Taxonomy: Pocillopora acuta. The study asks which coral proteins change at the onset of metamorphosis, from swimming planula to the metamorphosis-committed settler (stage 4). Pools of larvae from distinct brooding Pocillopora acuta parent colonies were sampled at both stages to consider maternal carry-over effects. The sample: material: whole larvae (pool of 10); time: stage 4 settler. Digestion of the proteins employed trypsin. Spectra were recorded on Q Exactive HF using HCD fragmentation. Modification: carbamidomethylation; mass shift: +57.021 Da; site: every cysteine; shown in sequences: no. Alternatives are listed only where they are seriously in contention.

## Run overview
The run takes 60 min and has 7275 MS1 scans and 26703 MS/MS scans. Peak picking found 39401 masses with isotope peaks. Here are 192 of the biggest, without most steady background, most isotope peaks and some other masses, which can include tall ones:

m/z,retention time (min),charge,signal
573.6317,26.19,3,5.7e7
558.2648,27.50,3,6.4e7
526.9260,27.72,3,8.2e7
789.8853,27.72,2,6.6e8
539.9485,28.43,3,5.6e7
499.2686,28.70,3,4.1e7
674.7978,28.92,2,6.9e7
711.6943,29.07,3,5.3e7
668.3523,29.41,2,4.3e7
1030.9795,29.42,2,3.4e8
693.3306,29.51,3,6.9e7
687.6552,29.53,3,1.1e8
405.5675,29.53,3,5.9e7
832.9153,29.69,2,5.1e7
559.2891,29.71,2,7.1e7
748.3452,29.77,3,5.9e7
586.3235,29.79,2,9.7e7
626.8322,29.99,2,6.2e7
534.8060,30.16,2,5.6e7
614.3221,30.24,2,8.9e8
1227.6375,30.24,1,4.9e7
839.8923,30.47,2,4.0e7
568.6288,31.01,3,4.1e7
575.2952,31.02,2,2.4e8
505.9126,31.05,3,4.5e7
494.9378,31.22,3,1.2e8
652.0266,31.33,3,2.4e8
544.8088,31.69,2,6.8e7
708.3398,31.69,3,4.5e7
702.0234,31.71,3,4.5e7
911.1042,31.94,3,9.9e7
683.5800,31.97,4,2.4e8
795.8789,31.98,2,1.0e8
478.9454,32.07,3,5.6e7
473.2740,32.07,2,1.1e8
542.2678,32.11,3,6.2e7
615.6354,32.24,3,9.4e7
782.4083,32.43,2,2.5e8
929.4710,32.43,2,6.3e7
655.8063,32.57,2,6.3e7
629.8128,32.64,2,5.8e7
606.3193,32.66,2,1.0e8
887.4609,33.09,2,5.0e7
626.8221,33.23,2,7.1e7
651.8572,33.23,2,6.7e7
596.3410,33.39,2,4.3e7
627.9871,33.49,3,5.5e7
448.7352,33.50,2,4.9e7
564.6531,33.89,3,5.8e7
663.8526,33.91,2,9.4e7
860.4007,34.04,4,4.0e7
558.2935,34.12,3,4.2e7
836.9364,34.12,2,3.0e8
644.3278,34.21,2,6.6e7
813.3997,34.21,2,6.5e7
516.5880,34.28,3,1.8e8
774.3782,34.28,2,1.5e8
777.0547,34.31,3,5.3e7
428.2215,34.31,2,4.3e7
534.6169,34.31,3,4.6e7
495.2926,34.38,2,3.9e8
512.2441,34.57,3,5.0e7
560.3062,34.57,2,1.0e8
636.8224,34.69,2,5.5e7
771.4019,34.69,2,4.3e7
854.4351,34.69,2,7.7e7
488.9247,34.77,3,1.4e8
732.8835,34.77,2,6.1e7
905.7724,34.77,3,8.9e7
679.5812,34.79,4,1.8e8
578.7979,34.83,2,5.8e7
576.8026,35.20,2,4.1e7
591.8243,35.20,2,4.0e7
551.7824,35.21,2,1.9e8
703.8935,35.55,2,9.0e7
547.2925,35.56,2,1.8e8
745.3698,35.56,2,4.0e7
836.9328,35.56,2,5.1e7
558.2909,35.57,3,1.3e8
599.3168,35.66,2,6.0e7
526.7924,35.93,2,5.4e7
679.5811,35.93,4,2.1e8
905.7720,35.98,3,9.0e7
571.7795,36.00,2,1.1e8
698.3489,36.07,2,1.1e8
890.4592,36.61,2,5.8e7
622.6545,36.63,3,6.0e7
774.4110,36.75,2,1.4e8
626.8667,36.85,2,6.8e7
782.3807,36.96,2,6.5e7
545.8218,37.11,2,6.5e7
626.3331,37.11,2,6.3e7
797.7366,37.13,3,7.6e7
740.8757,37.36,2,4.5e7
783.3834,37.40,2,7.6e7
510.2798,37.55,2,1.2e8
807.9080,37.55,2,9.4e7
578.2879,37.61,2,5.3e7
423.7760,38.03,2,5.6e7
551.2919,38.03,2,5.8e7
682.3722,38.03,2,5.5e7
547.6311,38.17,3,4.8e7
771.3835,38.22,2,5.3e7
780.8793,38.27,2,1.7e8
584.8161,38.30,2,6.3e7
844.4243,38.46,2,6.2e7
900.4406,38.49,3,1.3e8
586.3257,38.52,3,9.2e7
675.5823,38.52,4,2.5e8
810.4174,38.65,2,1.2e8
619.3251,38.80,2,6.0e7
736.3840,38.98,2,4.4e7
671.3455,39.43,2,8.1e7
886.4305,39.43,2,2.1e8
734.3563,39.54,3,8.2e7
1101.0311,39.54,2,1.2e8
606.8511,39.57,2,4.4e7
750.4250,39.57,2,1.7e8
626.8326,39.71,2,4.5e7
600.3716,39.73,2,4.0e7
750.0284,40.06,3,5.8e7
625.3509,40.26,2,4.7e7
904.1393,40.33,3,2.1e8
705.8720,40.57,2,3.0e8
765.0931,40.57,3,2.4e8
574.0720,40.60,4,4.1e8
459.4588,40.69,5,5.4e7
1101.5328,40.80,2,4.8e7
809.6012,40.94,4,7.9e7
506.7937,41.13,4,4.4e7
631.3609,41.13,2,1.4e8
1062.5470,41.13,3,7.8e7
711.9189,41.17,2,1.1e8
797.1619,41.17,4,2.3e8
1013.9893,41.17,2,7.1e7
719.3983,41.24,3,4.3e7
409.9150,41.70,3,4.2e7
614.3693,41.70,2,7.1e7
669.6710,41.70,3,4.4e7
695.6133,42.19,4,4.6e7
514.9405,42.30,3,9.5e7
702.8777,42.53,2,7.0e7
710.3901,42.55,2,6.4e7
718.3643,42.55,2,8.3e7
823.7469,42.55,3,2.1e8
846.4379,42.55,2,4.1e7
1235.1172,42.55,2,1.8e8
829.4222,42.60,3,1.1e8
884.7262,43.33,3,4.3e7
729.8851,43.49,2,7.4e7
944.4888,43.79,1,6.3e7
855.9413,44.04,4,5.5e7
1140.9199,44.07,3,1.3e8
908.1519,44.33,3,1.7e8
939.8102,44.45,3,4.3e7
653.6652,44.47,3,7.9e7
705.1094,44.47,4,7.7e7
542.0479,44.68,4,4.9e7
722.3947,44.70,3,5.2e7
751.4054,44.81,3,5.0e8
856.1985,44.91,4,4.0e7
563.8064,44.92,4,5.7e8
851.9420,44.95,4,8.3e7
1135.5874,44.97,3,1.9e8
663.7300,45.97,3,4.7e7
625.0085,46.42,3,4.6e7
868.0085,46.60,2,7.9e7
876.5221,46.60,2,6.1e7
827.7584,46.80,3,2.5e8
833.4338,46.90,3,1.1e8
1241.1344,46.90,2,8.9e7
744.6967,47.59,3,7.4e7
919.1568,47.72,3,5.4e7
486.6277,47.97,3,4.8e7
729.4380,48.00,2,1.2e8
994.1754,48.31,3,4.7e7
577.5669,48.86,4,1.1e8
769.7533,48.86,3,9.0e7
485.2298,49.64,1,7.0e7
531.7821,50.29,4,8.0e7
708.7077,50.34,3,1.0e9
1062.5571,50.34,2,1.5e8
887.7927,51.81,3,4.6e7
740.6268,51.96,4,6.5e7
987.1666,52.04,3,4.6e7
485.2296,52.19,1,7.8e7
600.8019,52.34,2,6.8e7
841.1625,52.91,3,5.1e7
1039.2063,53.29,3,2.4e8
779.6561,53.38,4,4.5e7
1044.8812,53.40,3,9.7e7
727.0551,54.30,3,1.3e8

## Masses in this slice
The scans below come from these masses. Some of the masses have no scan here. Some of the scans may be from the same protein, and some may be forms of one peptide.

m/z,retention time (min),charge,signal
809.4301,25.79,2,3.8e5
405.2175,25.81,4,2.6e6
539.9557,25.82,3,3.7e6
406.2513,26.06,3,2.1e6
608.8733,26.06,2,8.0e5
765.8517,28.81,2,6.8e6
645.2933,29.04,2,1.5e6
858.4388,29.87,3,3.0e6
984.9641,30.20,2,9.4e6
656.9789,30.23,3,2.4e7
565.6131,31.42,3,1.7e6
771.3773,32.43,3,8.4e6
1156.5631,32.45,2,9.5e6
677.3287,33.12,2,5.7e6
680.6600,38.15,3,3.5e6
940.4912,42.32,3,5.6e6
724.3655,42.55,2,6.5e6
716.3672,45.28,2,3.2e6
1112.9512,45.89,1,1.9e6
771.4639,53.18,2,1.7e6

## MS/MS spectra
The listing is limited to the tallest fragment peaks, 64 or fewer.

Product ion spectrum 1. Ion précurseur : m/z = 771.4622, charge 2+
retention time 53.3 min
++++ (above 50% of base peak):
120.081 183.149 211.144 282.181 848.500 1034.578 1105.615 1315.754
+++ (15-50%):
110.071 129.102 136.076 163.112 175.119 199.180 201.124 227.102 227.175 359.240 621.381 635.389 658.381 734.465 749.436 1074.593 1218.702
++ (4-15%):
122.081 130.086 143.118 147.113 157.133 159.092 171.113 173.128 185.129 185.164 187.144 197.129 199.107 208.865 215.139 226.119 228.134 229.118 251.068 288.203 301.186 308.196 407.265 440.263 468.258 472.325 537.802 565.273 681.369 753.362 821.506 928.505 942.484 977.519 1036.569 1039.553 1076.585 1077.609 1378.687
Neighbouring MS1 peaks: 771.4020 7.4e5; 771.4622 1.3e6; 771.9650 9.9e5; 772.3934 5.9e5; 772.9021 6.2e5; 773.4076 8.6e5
Interpreted peaks:
136.076 → imm(Y)
157.133 → int. LA-CO
159.092 → imm(W)
175.119 → y1
183.149 → int. IP-CO
185.129 → int. LA
199.180 → a2
211.144 → int. IP
227.175 → b2
282.181 → int. PLA
288.203 → y2
359.240 → y3
468.258 → int. PLAW
472.325 → y4
635.389 → y5
658.381 → y11^2
681.369 → int. PLAWNV
848.500 → y7
1034.578 → y8
1105.615 → y9
1218.702 → y10
1315.754 → y11
Possible peptides:
- IIPLAWNVYIALR | 99%
From: F5/8 type C domain-containing protein (PMEA_00001637, A0AAU9WC68, Pocillopora meandrina)

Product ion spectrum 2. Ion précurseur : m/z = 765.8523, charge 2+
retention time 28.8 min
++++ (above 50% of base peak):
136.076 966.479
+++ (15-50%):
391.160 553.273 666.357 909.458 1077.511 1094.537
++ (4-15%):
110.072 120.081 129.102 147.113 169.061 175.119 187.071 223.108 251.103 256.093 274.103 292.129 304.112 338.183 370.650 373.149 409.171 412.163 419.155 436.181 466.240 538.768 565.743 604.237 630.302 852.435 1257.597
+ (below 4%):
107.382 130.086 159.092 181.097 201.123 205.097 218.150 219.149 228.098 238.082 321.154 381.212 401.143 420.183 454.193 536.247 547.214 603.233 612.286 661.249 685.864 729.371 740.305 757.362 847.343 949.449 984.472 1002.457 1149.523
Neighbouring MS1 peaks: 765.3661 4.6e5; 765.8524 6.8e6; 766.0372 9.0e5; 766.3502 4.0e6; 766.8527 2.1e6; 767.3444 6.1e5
Interpreted peaks:
136.076 → imm(Y)
159.092 → imm(W)
169.061 → b2-H2O
175.119 → y1
187.071 → b2
201.123 → int. IS
223.108 → int. SY-CO
251.103 → int. SY
256.093 → b3-H2O
274.103 → b3
292.129 → int. YQ
321.154 → y2-NH3
338.183 → y2
419.155 → b4-H2O
436.181 → int. GSYQ
466.240 → y3
536.247 → y4-NH3
538.768 → y9-H2O^2
547.214 → b5-H2O
553.273 → y4
604.237 → b6-H2O
666.357 → y5
847.343 → b8-H2O
852.435 → y6
909.458 → y7
949.449 → y8-NH3
966.479 → y8
1077.511 → y9-NH3
1094.537 → y9
1257.597 → y10
Possible peptides:
- EGSYQGGWISQYR | 99%
From: F5/8 type C domain-containing protein (PMEA_00001637, A0AAU9WC68, Pocillopora meandrina)

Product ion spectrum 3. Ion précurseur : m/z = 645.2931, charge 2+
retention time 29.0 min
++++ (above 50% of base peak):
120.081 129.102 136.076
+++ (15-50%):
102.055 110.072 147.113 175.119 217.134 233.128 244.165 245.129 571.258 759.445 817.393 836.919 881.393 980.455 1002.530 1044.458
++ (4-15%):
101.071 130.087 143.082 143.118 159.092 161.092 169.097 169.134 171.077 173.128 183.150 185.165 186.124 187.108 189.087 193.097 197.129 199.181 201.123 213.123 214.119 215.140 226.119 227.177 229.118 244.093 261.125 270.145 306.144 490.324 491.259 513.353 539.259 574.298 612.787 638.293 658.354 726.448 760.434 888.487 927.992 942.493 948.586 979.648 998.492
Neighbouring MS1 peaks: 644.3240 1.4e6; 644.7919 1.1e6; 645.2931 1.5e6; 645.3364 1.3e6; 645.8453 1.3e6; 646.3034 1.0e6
Interpreted peaks:
101.071 → imm(Q)
120.081 → imm(F)
136.076 → imm(Y)
159.092 → imm(W)
175.119 → y1
217.134 → a2
245.129 → b2
491.259 → y4
539.259 → y9-CH4SO^2
571.258 → y9^2
574.298 → y5-CH4SO
638.293 → y5
817.393 → y7-CH4SO
881.393 → y7
980.455 → y8-CH4SO
1044.458 → y8
Possible peptides:
- FPYGWM[Oxidation]TSQR via the M+1 peak | 99%
From: F5/8 type C domain-containing protein (PMEA_00001637, A0AAU9WC68, Pocillopora meandrina)

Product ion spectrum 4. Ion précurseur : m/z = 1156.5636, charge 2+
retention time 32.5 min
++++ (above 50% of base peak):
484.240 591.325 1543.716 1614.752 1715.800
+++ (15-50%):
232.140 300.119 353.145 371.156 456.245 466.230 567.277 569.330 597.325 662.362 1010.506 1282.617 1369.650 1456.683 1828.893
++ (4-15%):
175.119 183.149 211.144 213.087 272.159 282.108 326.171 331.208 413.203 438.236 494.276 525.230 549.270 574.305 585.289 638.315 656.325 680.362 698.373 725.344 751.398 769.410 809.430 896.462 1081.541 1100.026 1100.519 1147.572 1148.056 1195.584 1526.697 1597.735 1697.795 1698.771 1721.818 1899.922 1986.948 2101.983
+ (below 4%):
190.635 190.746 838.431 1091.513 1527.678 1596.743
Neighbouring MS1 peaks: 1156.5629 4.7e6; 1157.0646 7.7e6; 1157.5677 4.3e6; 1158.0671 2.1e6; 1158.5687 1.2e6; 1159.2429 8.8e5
Interpreted peaks:
175.119 → y1
183.149 → a2
211.144 → b2
213.087 → int. PD
232.140 → y2
272.159 → int. SAI
282.108 → int. PDS-H2O
300.119 → int. PDS
326.171 → b3
331.208 → y3
371.156 → int. PDSA
413.203 → b4
456.245 → a5
466.230 → b5-H2O
484.240 → b5
494.276 → y4
569.330 → a6
574.305 → y5-NH3
585.289 → int. PDSAIT
591.325 → y5
597.325 → b6
662.362 → y6
680.362 → b7-H2O
698.373 → b7
751.398 → b8-H2O
769.410 → b8
809.430 → y7
838.431 → b9-H2O
896.462 → y8
1010.506 → y9
1081.541 → y10
1091.513 → y22-NH3^2
1100.026 → y22^2
1100.519 → y22^2+i
1148.056 → precursor-NH3^2
1195.584 → y11
1282.617 → y12
1369.650 → y13
1456.683 → y14
1526.697 → y15-NH3
1543.716 → y15
1596.743 → y16-H2O
1597.735 → y16-NH3
1614.752 → y16
1697.795 → y17-H2O
1698.771 → y17-NH3
1715.800 → y17
1828.893 → y18
1899.922 → y19
1986.948 → y20
2101.983 → y21
Possible peptides:
- IPDSAITASSSSNANSFAPYVGR | 99%
From: F5/8 type C domain-containing protein (PMEA_00001637, A0AAU9WC68, Pocillopora meandrina)

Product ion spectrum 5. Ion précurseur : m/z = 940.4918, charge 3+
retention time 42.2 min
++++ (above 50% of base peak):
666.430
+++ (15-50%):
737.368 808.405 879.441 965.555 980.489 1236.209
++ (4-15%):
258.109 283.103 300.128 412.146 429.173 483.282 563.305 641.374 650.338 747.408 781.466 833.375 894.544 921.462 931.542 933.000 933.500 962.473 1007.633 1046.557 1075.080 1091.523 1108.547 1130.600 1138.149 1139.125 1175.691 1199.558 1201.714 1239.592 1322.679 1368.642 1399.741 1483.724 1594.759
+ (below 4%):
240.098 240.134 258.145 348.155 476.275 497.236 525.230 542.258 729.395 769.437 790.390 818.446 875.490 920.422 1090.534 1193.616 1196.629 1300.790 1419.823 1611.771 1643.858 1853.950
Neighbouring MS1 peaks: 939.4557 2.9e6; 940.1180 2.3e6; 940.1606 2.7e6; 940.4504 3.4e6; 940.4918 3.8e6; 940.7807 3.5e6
Interpreted peaks:
283.103 → b3-NH3
300.128 → b3
412.146 → b4-NH3
429.173 → b4
525.230 → b5-NH3
542.258 → b5
666.430 → y6
781.466 → y7
875.490 → y16^2
894.544 → y8
933.000 → y17^2
933.500 → y17^2+i
1007.633 → y9
1046.557 → y19^2
1075.080 → y20^2
1130.600 → y21-NH3^2
1139.125 → y21^2
1201.714 → y11
1300.790 → y12
1322.679 → b25^2
Possible peptides:
- NGQELQGNIDYTNAVGHILDPPIIAR via the M+1 peak | 99%
From: F5/8 type C domain-containing protein (PMEA_00001637, A0AAU9WC68, Pocillopora meandrina)

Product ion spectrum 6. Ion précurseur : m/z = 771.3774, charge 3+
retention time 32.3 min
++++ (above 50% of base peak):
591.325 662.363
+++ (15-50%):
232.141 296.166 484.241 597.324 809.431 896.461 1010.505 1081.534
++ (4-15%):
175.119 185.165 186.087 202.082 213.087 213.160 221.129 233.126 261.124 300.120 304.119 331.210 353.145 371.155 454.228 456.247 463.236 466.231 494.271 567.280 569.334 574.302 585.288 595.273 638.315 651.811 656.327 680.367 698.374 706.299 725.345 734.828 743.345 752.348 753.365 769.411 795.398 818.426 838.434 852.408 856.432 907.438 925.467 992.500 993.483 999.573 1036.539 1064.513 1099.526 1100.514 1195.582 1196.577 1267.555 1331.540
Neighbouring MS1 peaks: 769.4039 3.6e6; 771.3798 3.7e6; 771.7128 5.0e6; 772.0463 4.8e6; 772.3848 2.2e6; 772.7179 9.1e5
Same neutral mass as scan 4, at another charge and at about the same time. Recurring here: that scan's y4, y5, y6, y7, y8, y9, y10 and y11.
Interpreted peaks:
175.119 → y1
186.087 → int. NA
202.082 → int. SN
213.087 → int. PD
232.141 → y2
261.124 → int. PY
296.166 → y5^2
300.120 → int. PDS
331.210 → y3
371.155 → int. PDSA
456.247 → a5
466.231 → b5-H2O
484.241 → b5
494.271 → y4
569.334 → a6
574.302 → y5-NH3
585.288 → int. PDSAIT
591.325 → y5
597.324 → b6
662.363 → y6
680.367 → b7-H2O
698.374 → b7
769.411 → b8
809.431 → y7
838.434 → b9-H2O
856.432 → b9
896.461 → y8
925.467 → b10-H2O
992.500 → y9-H2O
993.483 → y9-NH3
1010.505 → y9
1064.513 → y10-NH3
1081.534 → y10
1099.526 → b12-H2O
1195.582 → y11
1196.577 → y11+i
Possible peptides:
- IPDSAITASSSSNANSFAPYVGR | 99%
From: F5/8 type C domain-containing protein (PMEA_00001637, A0AAU9WC68, Pocillopora meandrina)

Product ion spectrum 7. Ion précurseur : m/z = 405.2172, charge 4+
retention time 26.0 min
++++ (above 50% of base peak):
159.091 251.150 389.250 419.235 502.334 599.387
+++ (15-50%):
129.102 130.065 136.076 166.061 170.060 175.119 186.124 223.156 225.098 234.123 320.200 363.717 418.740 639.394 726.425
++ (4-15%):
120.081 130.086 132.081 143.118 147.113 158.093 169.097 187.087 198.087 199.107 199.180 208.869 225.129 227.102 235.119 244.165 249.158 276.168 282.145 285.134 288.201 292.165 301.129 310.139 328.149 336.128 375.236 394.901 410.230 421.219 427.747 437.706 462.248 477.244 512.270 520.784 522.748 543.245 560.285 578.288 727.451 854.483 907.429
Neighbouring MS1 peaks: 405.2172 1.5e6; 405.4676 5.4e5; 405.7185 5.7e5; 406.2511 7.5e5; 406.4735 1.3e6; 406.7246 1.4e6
Interpreted peaks:
158.093 → y1-NH3
159.091 → imm(W)
175.119 → y1
186.124 → y3-H2O^2
199.107 → int. PE-CO
223.156 → a2
225.098 → int. SH
227.102 → int. PE
235.119 → int. HP
251.150 → b2
288.201 → y2
310.139 → int. PET-H2O
320.200 → y5^2
328.149 → int. PET
363.717 → y6^2
389.250 → y3
418.740 → y7-H2O^2
419.235 → y7-NH3^2
427.747 → y7^2
477.244 → b4
502.334 → y4
512.270 → y8-NH3^2
520.784 → y8^2
560.285 → b5-H2O
578.288 → b5
639.394 → y5
726.425 → y6
854.483 → y7
Possible peptides:
- IHPETWQSHITLR | 99%
From: F5/8 type C domain-containing protein (PMEA_00001637, A0AAU9WC68, Pocillopora meandrina)

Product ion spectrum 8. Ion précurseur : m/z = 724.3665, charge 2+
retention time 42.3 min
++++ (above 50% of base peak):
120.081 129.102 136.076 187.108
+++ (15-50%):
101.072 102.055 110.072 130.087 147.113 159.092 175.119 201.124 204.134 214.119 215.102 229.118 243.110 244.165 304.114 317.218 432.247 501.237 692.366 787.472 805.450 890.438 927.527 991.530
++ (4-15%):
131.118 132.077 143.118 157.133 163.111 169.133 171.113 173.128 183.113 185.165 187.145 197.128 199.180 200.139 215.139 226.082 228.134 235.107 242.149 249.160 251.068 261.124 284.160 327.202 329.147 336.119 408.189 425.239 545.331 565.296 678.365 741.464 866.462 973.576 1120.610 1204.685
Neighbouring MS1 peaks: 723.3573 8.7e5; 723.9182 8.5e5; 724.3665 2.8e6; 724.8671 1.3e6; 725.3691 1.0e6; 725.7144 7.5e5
Interpreted peaks:
101.072 → imm(Q)
129.102 → y1-H2O
130.087 → y1-NH3
147.113 → y1
159.092 → imm(W)
187.108 → a2
204.134 → y2
215.102 → b2
317.218 → y3
329.147 → b3
432.247 → y4
545.331 → y5
692.366 → y6
805.450 → y7
927.527 → y8-CH4SO
991.530 → y8
Possible peptides:
- DVNQWLM[Oxidation]IDLGK | 99%
From: F5/8 type C domain-containing protein (PMEA_00001637, A0AAU9WC68, Pocillopora meandrina)

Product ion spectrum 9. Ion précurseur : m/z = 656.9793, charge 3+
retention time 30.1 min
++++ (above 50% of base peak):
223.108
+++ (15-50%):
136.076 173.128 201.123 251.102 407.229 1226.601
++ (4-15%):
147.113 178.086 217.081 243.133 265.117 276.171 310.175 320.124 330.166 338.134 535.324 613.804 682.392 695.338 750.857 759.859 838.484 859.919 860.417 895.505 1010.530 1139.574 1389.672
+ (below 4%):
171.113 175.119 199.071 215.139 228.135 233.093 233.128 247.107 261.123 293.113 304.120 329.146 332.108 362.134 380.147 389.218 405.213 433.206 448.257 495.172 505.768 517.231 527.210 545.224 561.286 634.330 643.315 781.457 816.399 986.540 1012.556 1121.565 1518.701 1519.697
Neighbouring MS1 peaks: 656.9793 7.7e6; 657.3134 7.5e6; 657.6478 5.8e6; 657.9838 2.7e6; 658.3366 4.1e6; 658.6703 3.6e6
Interpreted peaks:
136.076 → imm(Y)
147.113 → y1
173.128 → int. SL-CO
199.071 → int. SE-H2O
201.123 → int. SL
215.139 → int. LE-CO
217.081 → int. SE
223.108 → a2
233.093 → b2-H2O
233.128 → int. PY-CO
243.133 → int. LE
251.102 → b2
261.123 → int. PY
265.117 → int. EY-CO
276.171 → int. FK
293.113 → int. EY
310.175 → y2
320.124 → b3-H2O
329.146 → int. DGGV
330.166 → int. SLE
332.108 → int. SED
338.134 → b3
362.134 → int. EYS-H2O
380.147 → int. EYS
389.218 → y3-H2O
407.229 → y3
433.206 → b4-H2O
448.257 → y8^2
495.172 → int. YSED
505.768 → y9^2
535.324 → y4
561.286 → y10-H2O^2
613.804 → y11^2
682.392 → y5
695.338 → y12^2
750.857 → y13-H2O^2
759.859 → y13^2
781.457 → y6
816.399 → y14^2
838.484 → y7
859.919 → y15^2
860.417 → y15^2+i
895.505 → y8
1010.530 → y9
1121.565 → y10-H2O
1139.574 → y10
1226.601 → y11
1389.672 → y12
1518.701 → y13
1519.697 → y13+i
Possible peptides:
- SYSLEYSEDGGVFKPYK | 99%
From: F5/8 type C domain-containing protein (PMEA_00001637, A0AAU9WC68, Pocillopora meandrina)

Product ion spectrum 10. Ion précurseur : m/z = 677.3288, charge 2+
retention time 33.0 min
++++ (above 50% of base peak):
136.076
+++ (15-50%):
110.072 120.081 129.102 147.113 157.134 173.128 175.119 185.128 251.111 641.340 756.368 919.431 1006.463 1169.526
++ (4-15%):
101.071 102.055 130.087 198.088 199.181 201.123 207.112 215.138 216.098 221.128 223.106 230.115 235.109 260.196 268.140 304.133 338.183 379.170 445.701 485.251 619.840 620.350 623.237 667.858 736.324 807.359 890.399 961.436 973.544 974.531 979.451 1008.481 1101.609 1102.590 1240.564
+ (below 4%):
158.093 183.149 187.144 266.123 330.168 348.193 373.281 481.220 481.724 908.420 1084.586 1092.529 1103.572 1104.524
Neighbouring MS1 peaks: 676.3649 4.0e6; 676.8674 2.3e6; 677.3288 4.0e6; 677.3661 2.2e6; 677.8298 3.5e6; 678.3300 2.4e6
Interpreted peaks:
120.081 → imm(F)
136.076 → imm(Y)
157.134 → a2
158.093 → y1-NH3
175.119 → y1
185.128 → b2
207.112 → int. AY-CO
235.109 → int. AY
338.183 → y2
348.193 → b3
485.251 → y3
641.340 → y5
756.368 → y6
919.431 → y7
1006.463 → y8
1169.526 → y9
1240.564 → y10
Possible peptides:
- LAYSYDGVFYR | 99%
From: F5/8 type C domain-containing protein (PMEA_00001637, A0AAU9WC68, Pocillopora meandrina)

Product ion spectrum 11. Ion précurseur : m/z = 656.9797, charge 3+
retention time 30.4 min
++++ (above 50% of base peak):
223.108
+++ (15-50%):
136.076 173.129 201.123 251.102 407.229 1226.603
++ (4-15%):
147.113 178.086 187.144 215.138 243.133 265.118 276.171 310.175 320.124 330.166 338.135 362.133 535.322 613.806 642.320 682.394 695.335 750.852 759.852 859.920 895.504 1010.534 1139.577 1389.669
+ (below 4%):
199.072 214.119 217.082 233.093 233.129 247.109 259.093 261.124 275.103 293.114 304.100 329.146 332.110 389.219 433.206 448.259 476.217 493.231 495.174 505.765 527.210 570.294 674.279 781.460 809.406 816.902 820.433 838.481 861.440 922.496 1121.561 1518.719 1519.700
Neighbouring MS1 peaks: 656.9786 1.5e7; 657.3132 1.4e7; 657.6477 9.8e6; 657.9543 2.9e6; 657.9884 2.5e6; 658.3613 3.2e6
The same precursor as scan 9 and at about the same time. The peaks in common include scan 9's y10, y11, y11^2, y12, y12^2, y13, y13^2 and y15^2.
Interpreted peaks:
136.076 → imm(Y)
147.113 → y1
173.129 → int. SL-CO
199.072 → int. SE-H2O
201.123 → int. SL
214.119 → int. GGV
215.138 → int. LE-CO
217.082 → int. SE
223.108 → a2
233.093 → b2-H2O
233.129 → int. PY-CO
243.133 → int. LE
251.102 → b2
261.124 → int. PY
265.118 → int. EY-CO
275.103 → int. EY-H2O
276.171 → int. FK
293.114 → int. EY
310.175 → y2
320.124 → b3-H2O
329.146 → int. DGGV
330.166 → int. SLE
332.110 → int. SED
338.135 → b3
389.219 → y3-H2O
407.229 → y3
433.206 → b4-H2O
448.259 → y8^2
493.231 → int. YSLE
495.174 → int. YSED
505.765 → y9^2
535.322 → y4
570.294 → y10^2
613.806 → y11^2
682.394 → y5
695.335 → y12^2
750.852 → y13-H2O^2
759.852 → y13^2
781.460 → y6
838.481 → y7
859.920 → y15^2
895.504 → y8
1010.534 → y9
1121.561 → y10-H2O
1139.577 → y10
1226.603 → y11
1389.669 → y12
1518.719 → y13
Possible peptides:
- SYSLEYSEDGGVFKPYK | 99%
From: F5/8 type C domain-containing protein (PMEA_00001637, A0AAU9WC68, Pocillopora meandrina)

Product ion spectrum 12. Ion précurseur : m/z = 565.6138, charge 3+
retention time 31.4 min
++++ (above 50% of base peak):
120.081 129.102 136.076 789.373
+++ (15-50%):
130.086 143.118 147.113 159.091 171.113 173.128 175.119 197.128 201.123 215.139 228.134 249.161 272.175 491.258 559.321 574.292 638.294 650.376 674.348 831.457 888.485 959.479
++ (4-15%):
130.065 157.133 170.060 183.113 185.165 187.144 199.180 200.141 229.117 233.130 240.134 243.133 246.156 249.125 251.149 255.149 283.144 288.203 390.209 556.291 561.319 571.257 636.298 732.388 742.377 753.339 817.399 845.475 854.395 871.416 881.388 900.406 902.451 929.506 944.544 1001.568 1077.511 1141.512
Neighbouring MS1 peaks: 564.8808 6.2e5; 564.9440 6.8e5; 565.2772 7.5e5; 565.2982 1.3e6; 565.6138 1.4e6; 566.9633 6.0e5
Interpreted peaks:
120.081 → imm(F)
136.076 → imm(Y)
159.091 → imm(W)
175.119 → y1
249.161 → a2
390.209 → y3
491.258 → y4
571.257 → y9^2
574.292 → y5-CH4SO
638.294 → y5
817.399 → y7-CH4SO
881.388 → y7
1077.511 → y9-CH4SO
1141.512 → y9
Possible peptides:
- LYKFPYGWM[Oxidation]TSQR via the M+2 peak | 85%
From: F5/8 type C domain-containing protein (PMEA_00001637, A0AAU9WC68, Pocillopora meandrina)

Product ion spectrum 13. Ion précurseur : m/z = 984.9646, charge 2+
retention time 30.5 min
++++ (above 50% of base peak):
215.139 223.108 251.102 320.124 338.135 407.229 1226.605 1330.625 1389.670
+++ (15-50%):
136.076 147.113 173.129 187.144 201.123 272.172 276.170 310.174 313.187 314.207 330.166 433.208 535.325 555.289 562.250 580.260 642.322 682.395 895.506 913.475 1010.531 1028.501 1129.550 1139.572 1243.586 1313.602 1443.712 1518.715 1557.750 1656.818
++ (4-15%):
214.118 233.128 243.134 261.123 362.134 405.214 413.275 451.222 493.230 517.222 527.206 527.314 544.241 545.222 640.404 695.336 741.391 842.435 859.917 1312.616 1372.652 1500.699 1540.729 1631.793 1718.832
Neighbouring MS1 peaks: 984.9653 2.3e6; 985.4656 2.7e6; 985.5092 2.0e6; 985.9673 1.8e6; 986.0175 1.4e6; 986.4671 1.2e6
Same neutral mass as scan 9, in a different charge state and at about the same time. Recurring here: that scan's y8, y9, y10, y11, y12, y12^2, y13 and y15^2.
Interpreted peaks:
136.076 → imm(Y)
147.113 → y1
173.129 → int. SL-CO
201.123 → int. SL
214.118 → int. GGV
215.139 → int. LE-CO
223.108 → a2
233.128 → int. PY-CO
243.134 → int. LE
251.102 → b2
261.123 → int. PY
276.170 → int. FK
310.174 → y2
320.124 → b3-H2O
330.166 → int. SLE
338.135 → b3
407.229 → y3
433.208 → b4-H2O
451.222 → b4
493.230 → int. YSLE
535.325 → y4
562.250 → b5-H2O
580.260 → b5
682.395 → y5
695.336 → y12^2
859.917 → y15^2
895.506 → y8
1010.531 → y9
1139.572 → y10
1226.605 → y11
1372.652 → y12-NH3
1389.670 → y12
1500.699 → y13-H2O
1518.715 → y13
1631.793 → y14
1718.832 → y15
Possible peptides:
- SYSLEYSEDGGVFKPYK | 99%
From: F5/8 type C domain-containing protein (PMEA_00001637, A0AAU9WC68, Pocillopora meandrina)

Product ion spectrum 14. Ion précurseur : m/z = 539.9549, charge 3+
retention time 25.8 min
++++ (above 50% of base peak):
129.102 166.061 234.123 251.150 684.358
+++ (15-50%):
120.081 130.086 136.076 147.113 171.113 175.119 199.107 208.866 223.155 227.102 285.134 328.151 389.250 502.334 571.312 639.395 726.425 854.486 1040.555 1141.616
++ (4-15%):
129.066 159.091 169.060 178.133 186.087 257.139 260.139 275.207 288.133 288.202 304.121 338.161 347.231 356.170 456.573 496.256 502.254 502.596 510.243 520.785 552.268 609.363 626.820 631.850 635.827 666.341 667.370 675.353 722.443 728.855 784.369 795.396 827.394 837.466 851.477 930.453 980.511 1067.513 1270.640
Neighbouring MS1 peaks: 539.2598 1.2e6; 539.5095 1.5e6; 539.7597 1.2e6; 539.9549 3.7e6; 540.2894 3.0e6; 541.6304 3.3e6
Same neutral mass as scan 7, at another charge and at about the same time. Shared peaks include scan 7's y1, y2, y3, y4, y5, y6, y7 and y8^2.
Interpreted peaks:
159.091 → imm(W)
175.119 → y1
199.107 → int. PE-CO
223.155 → a2
227.102 → int. PE
251.150 → b2
260.139 → int. TW-CO
288.133 → int. TW
288.202 → y2
328.151 → int. PET
389.250 → y3
456.573 → y11^3
502.334 → y4
520.785 → y8^2
571.312 → y9^2
626.820 → y10-H2O^2
635.827 → y10^2
639.395 → y5
675.353 → y11-H2O^2
684.358 → y11^2
726.425 → y6
837.466 → y7-NH3
854.486 → y7
1040.555 → y8
1141.616 → y9
1270.640 → y10
Possible peptides:
- IHPETWQSHITLR | 99%
From: F5/8 type C domain-containing protein (PMEA_00001637, A0AAU9WC68, Pocillopora meandrina)

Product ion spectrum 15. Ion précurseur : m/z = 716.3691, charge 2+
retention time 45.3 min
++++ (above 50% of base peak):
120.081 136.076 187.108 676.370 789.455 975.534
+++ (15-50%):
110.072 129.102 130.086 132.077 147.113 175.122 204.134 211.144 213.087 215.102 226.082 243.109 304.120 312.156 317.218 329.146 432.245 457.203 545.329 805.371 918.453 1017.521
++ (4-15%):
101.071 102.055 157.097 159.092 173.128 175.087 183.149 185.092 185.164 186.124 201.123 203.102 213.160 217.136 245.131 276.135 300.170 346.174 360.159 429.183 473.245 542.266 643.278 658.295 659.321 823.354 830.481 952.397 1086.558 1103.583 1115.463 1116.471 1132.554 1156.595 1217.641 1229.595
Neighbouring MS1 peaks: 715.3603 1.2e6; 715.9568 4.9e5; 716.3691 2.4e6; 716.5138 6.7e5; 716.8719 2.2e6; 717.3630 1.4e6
Relative to scan 8, this peptide measures about 15.99 Da lighter. Recurring here: scan 8's b2, b3, y1, y2, y3, y4 and y5. Shifted by that mass: scan 8's y6 to 676.370, y7 to 789.455, y8 to 975.534.
Interpreted peaks:
101.071 → imm(Q)
129.102 → y1-H2O
130.086 → y1-NH3
147.113 → y1
159.092 → imm(W)
186.124 → y2-H2O
187.108 → a2
204.134 → y2
215.102 → b2
217.136 → int. LM-CO
243.109 → int. NQ
245.131 → int. LM
300.170 → int. WL
317.218 → y3
329.146 → b3
360.159 → int. MID
432.245 → y4
457.203 → b4
473.245 → int. LMID
545.329 → y5
643.278 → b5
676.370 → y6
789.455 → y7
975.534 → y8
1086.558 → y9-NH3
1103.583 → y9
1217.641 → y10
Possible peptides:
- DVNQWLMIDLGK | 99%
From: F5/8 type C domain-containing protein (PMEA_00001637, A0AAU9WC68, Pocillopora meandrina)
Likely also present: TTPDVIFCFGFK (2+), giving b2 203.102, y6 805.371, y7 918.453, y8 1017.521, y9 1132.554, y10 1229.595

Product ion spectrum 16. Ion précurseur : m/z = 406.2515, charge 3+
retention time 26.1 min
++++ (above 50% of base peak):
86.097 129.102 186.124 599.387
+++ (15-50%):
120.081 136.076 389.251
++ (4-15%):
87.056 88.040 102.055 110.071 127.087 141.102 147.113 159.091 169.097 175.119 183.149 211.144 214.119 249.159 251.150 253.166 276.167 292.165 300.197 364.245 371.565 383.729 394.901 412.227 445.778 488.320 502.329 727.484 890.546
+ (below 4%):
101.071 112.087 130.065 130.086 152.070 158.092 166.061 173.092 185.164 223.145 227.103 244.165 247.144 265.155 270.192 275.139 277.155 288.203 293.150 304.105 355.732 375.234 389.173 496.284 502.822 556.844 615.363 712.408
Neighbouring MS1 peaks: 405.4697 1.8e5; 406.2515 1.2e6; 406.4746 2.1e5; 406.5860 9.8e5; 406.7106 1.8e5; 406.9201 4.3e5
Interpreted peaks:
86.097 → imm(L/I)
87.056 → a1
112.087 → imm(R-NH3)
136.076 → imm(Y)
158.092 → y1-NH3
175.119 → y1
183.149 → int. PI-CO
186.124 → a2
211.144 → int. PI
214.119 → b2
249.159 → int. LY-CO
276.167 → y2
277.155 → int. LY
292.165 → int. YK
300.197 → y5^2
355.732 → y6-NH3^2
364.245 → y6^2
389.251 → y3
445.778 → y7^2
599.387 → y5
727.484 → y6
890.546 → y7
Possible peptides:
- NVLYKPIITR | 99%
From: F5/8 type C domain-containing protein (PMEA_00001637, A0AAU9WC68, Pocillopora meandrina)
Likely also present: IRPETWQSHISLR (4+), giving b2 270.192, y2 288.203, y3 375.234, y4 488.320, b4 496.284, y6 712.408

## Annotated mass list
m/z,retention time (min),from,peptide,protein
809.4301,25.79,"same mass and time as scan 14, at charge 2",IHPETWQSHITLR,F5/8 type C domain-containing protein (A0AAU9WC68)
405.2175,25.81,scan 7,IHPETWQSHITLR,F5/8 type C domain-containing protein (A0AAU9WC68)
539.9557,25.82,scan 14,IHPETWQSHITLR,F5/8 type C domain-containing protein (A0AAU9WC68)
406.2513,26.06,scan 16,NVLYKPIITR,F5/8 type C domain-containing protein (A0AAU9WC68)
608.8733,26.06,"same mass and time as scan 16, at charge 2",NVLYKPIITR,F5/8 type C domain-containing protein (A0AAU9WC68)
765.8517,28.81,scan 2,EGSYQGGWISQYR,F5/8 type C domain-containing protein (A0AAU9WC68)
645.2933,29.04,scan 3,FPYGWM[Oxidation]TSQR via the M+1 peak,F5/8 type C domain-containing protein (A0AAU9WC68)
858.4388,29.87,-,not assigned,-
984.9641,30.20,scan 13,SYSLEYSEDGGVFKPYK,F5/8 type C domain-containing protein (A0AAU9WC68)
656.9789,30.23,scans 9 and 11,SYSLEYSEDGGVFKPYK,F5/8 type C domain-containing protein (A0AAU9WC68)
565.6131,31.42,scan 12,LYKFPYGWM[Oxidation]TSQR via the M+2 peak,F5/8 type C domain-containing protein (A0AAU9WC68)
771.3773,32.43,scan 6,IPDSAITASSSSNANSFAPYVGR,F5/8 type C domain-containing protein (A0AAU9WC68)
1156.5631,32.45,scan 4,IPDSAITASSSSNANSFAPYVGR,F5/8 type C domain-containing protein (A0AAU9WC68)
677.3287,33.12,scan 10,LAYSYDGVFYR,F5/8 type C domain-containing protein (A0AAU9WC68)
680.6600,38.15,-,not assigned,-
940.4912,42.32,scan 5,NGQELQGNIDYTNAVGHILDPPIIAR via the M+1 peak,F5/8 type C domain-containing protein (A0AAU9WC68)
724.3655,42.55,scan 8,DVNQWLM[Oxidation]IDLGK,F5/8 type C domain-containing protein (A0AAU9WC68)
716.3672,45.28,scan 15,DVNQWLMIDLGK,F5/8 type C domain-containing protein (A0AAU9WC68)
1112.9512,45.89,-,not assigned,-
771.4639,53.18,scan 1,IIPLAWNVYIALR,F5/8 type C domain-containing protein (A0AAU9WC68)

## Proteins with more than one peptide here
- Scans 1, 2, 3, 4, 5, 6, 7, 8, 9, 10, 11, 12, 13, 14, 15 and 16: 11 peptides of F5/8 type C domain-containing protein (PMEA_00001637, A0AAU9WC68, Pocillopora meandrina). These scans cover residues 193-205, 241-251, 287-299, 399-441, 486-508, 597-606, 610-622 and 677-701 of its 1774 residues.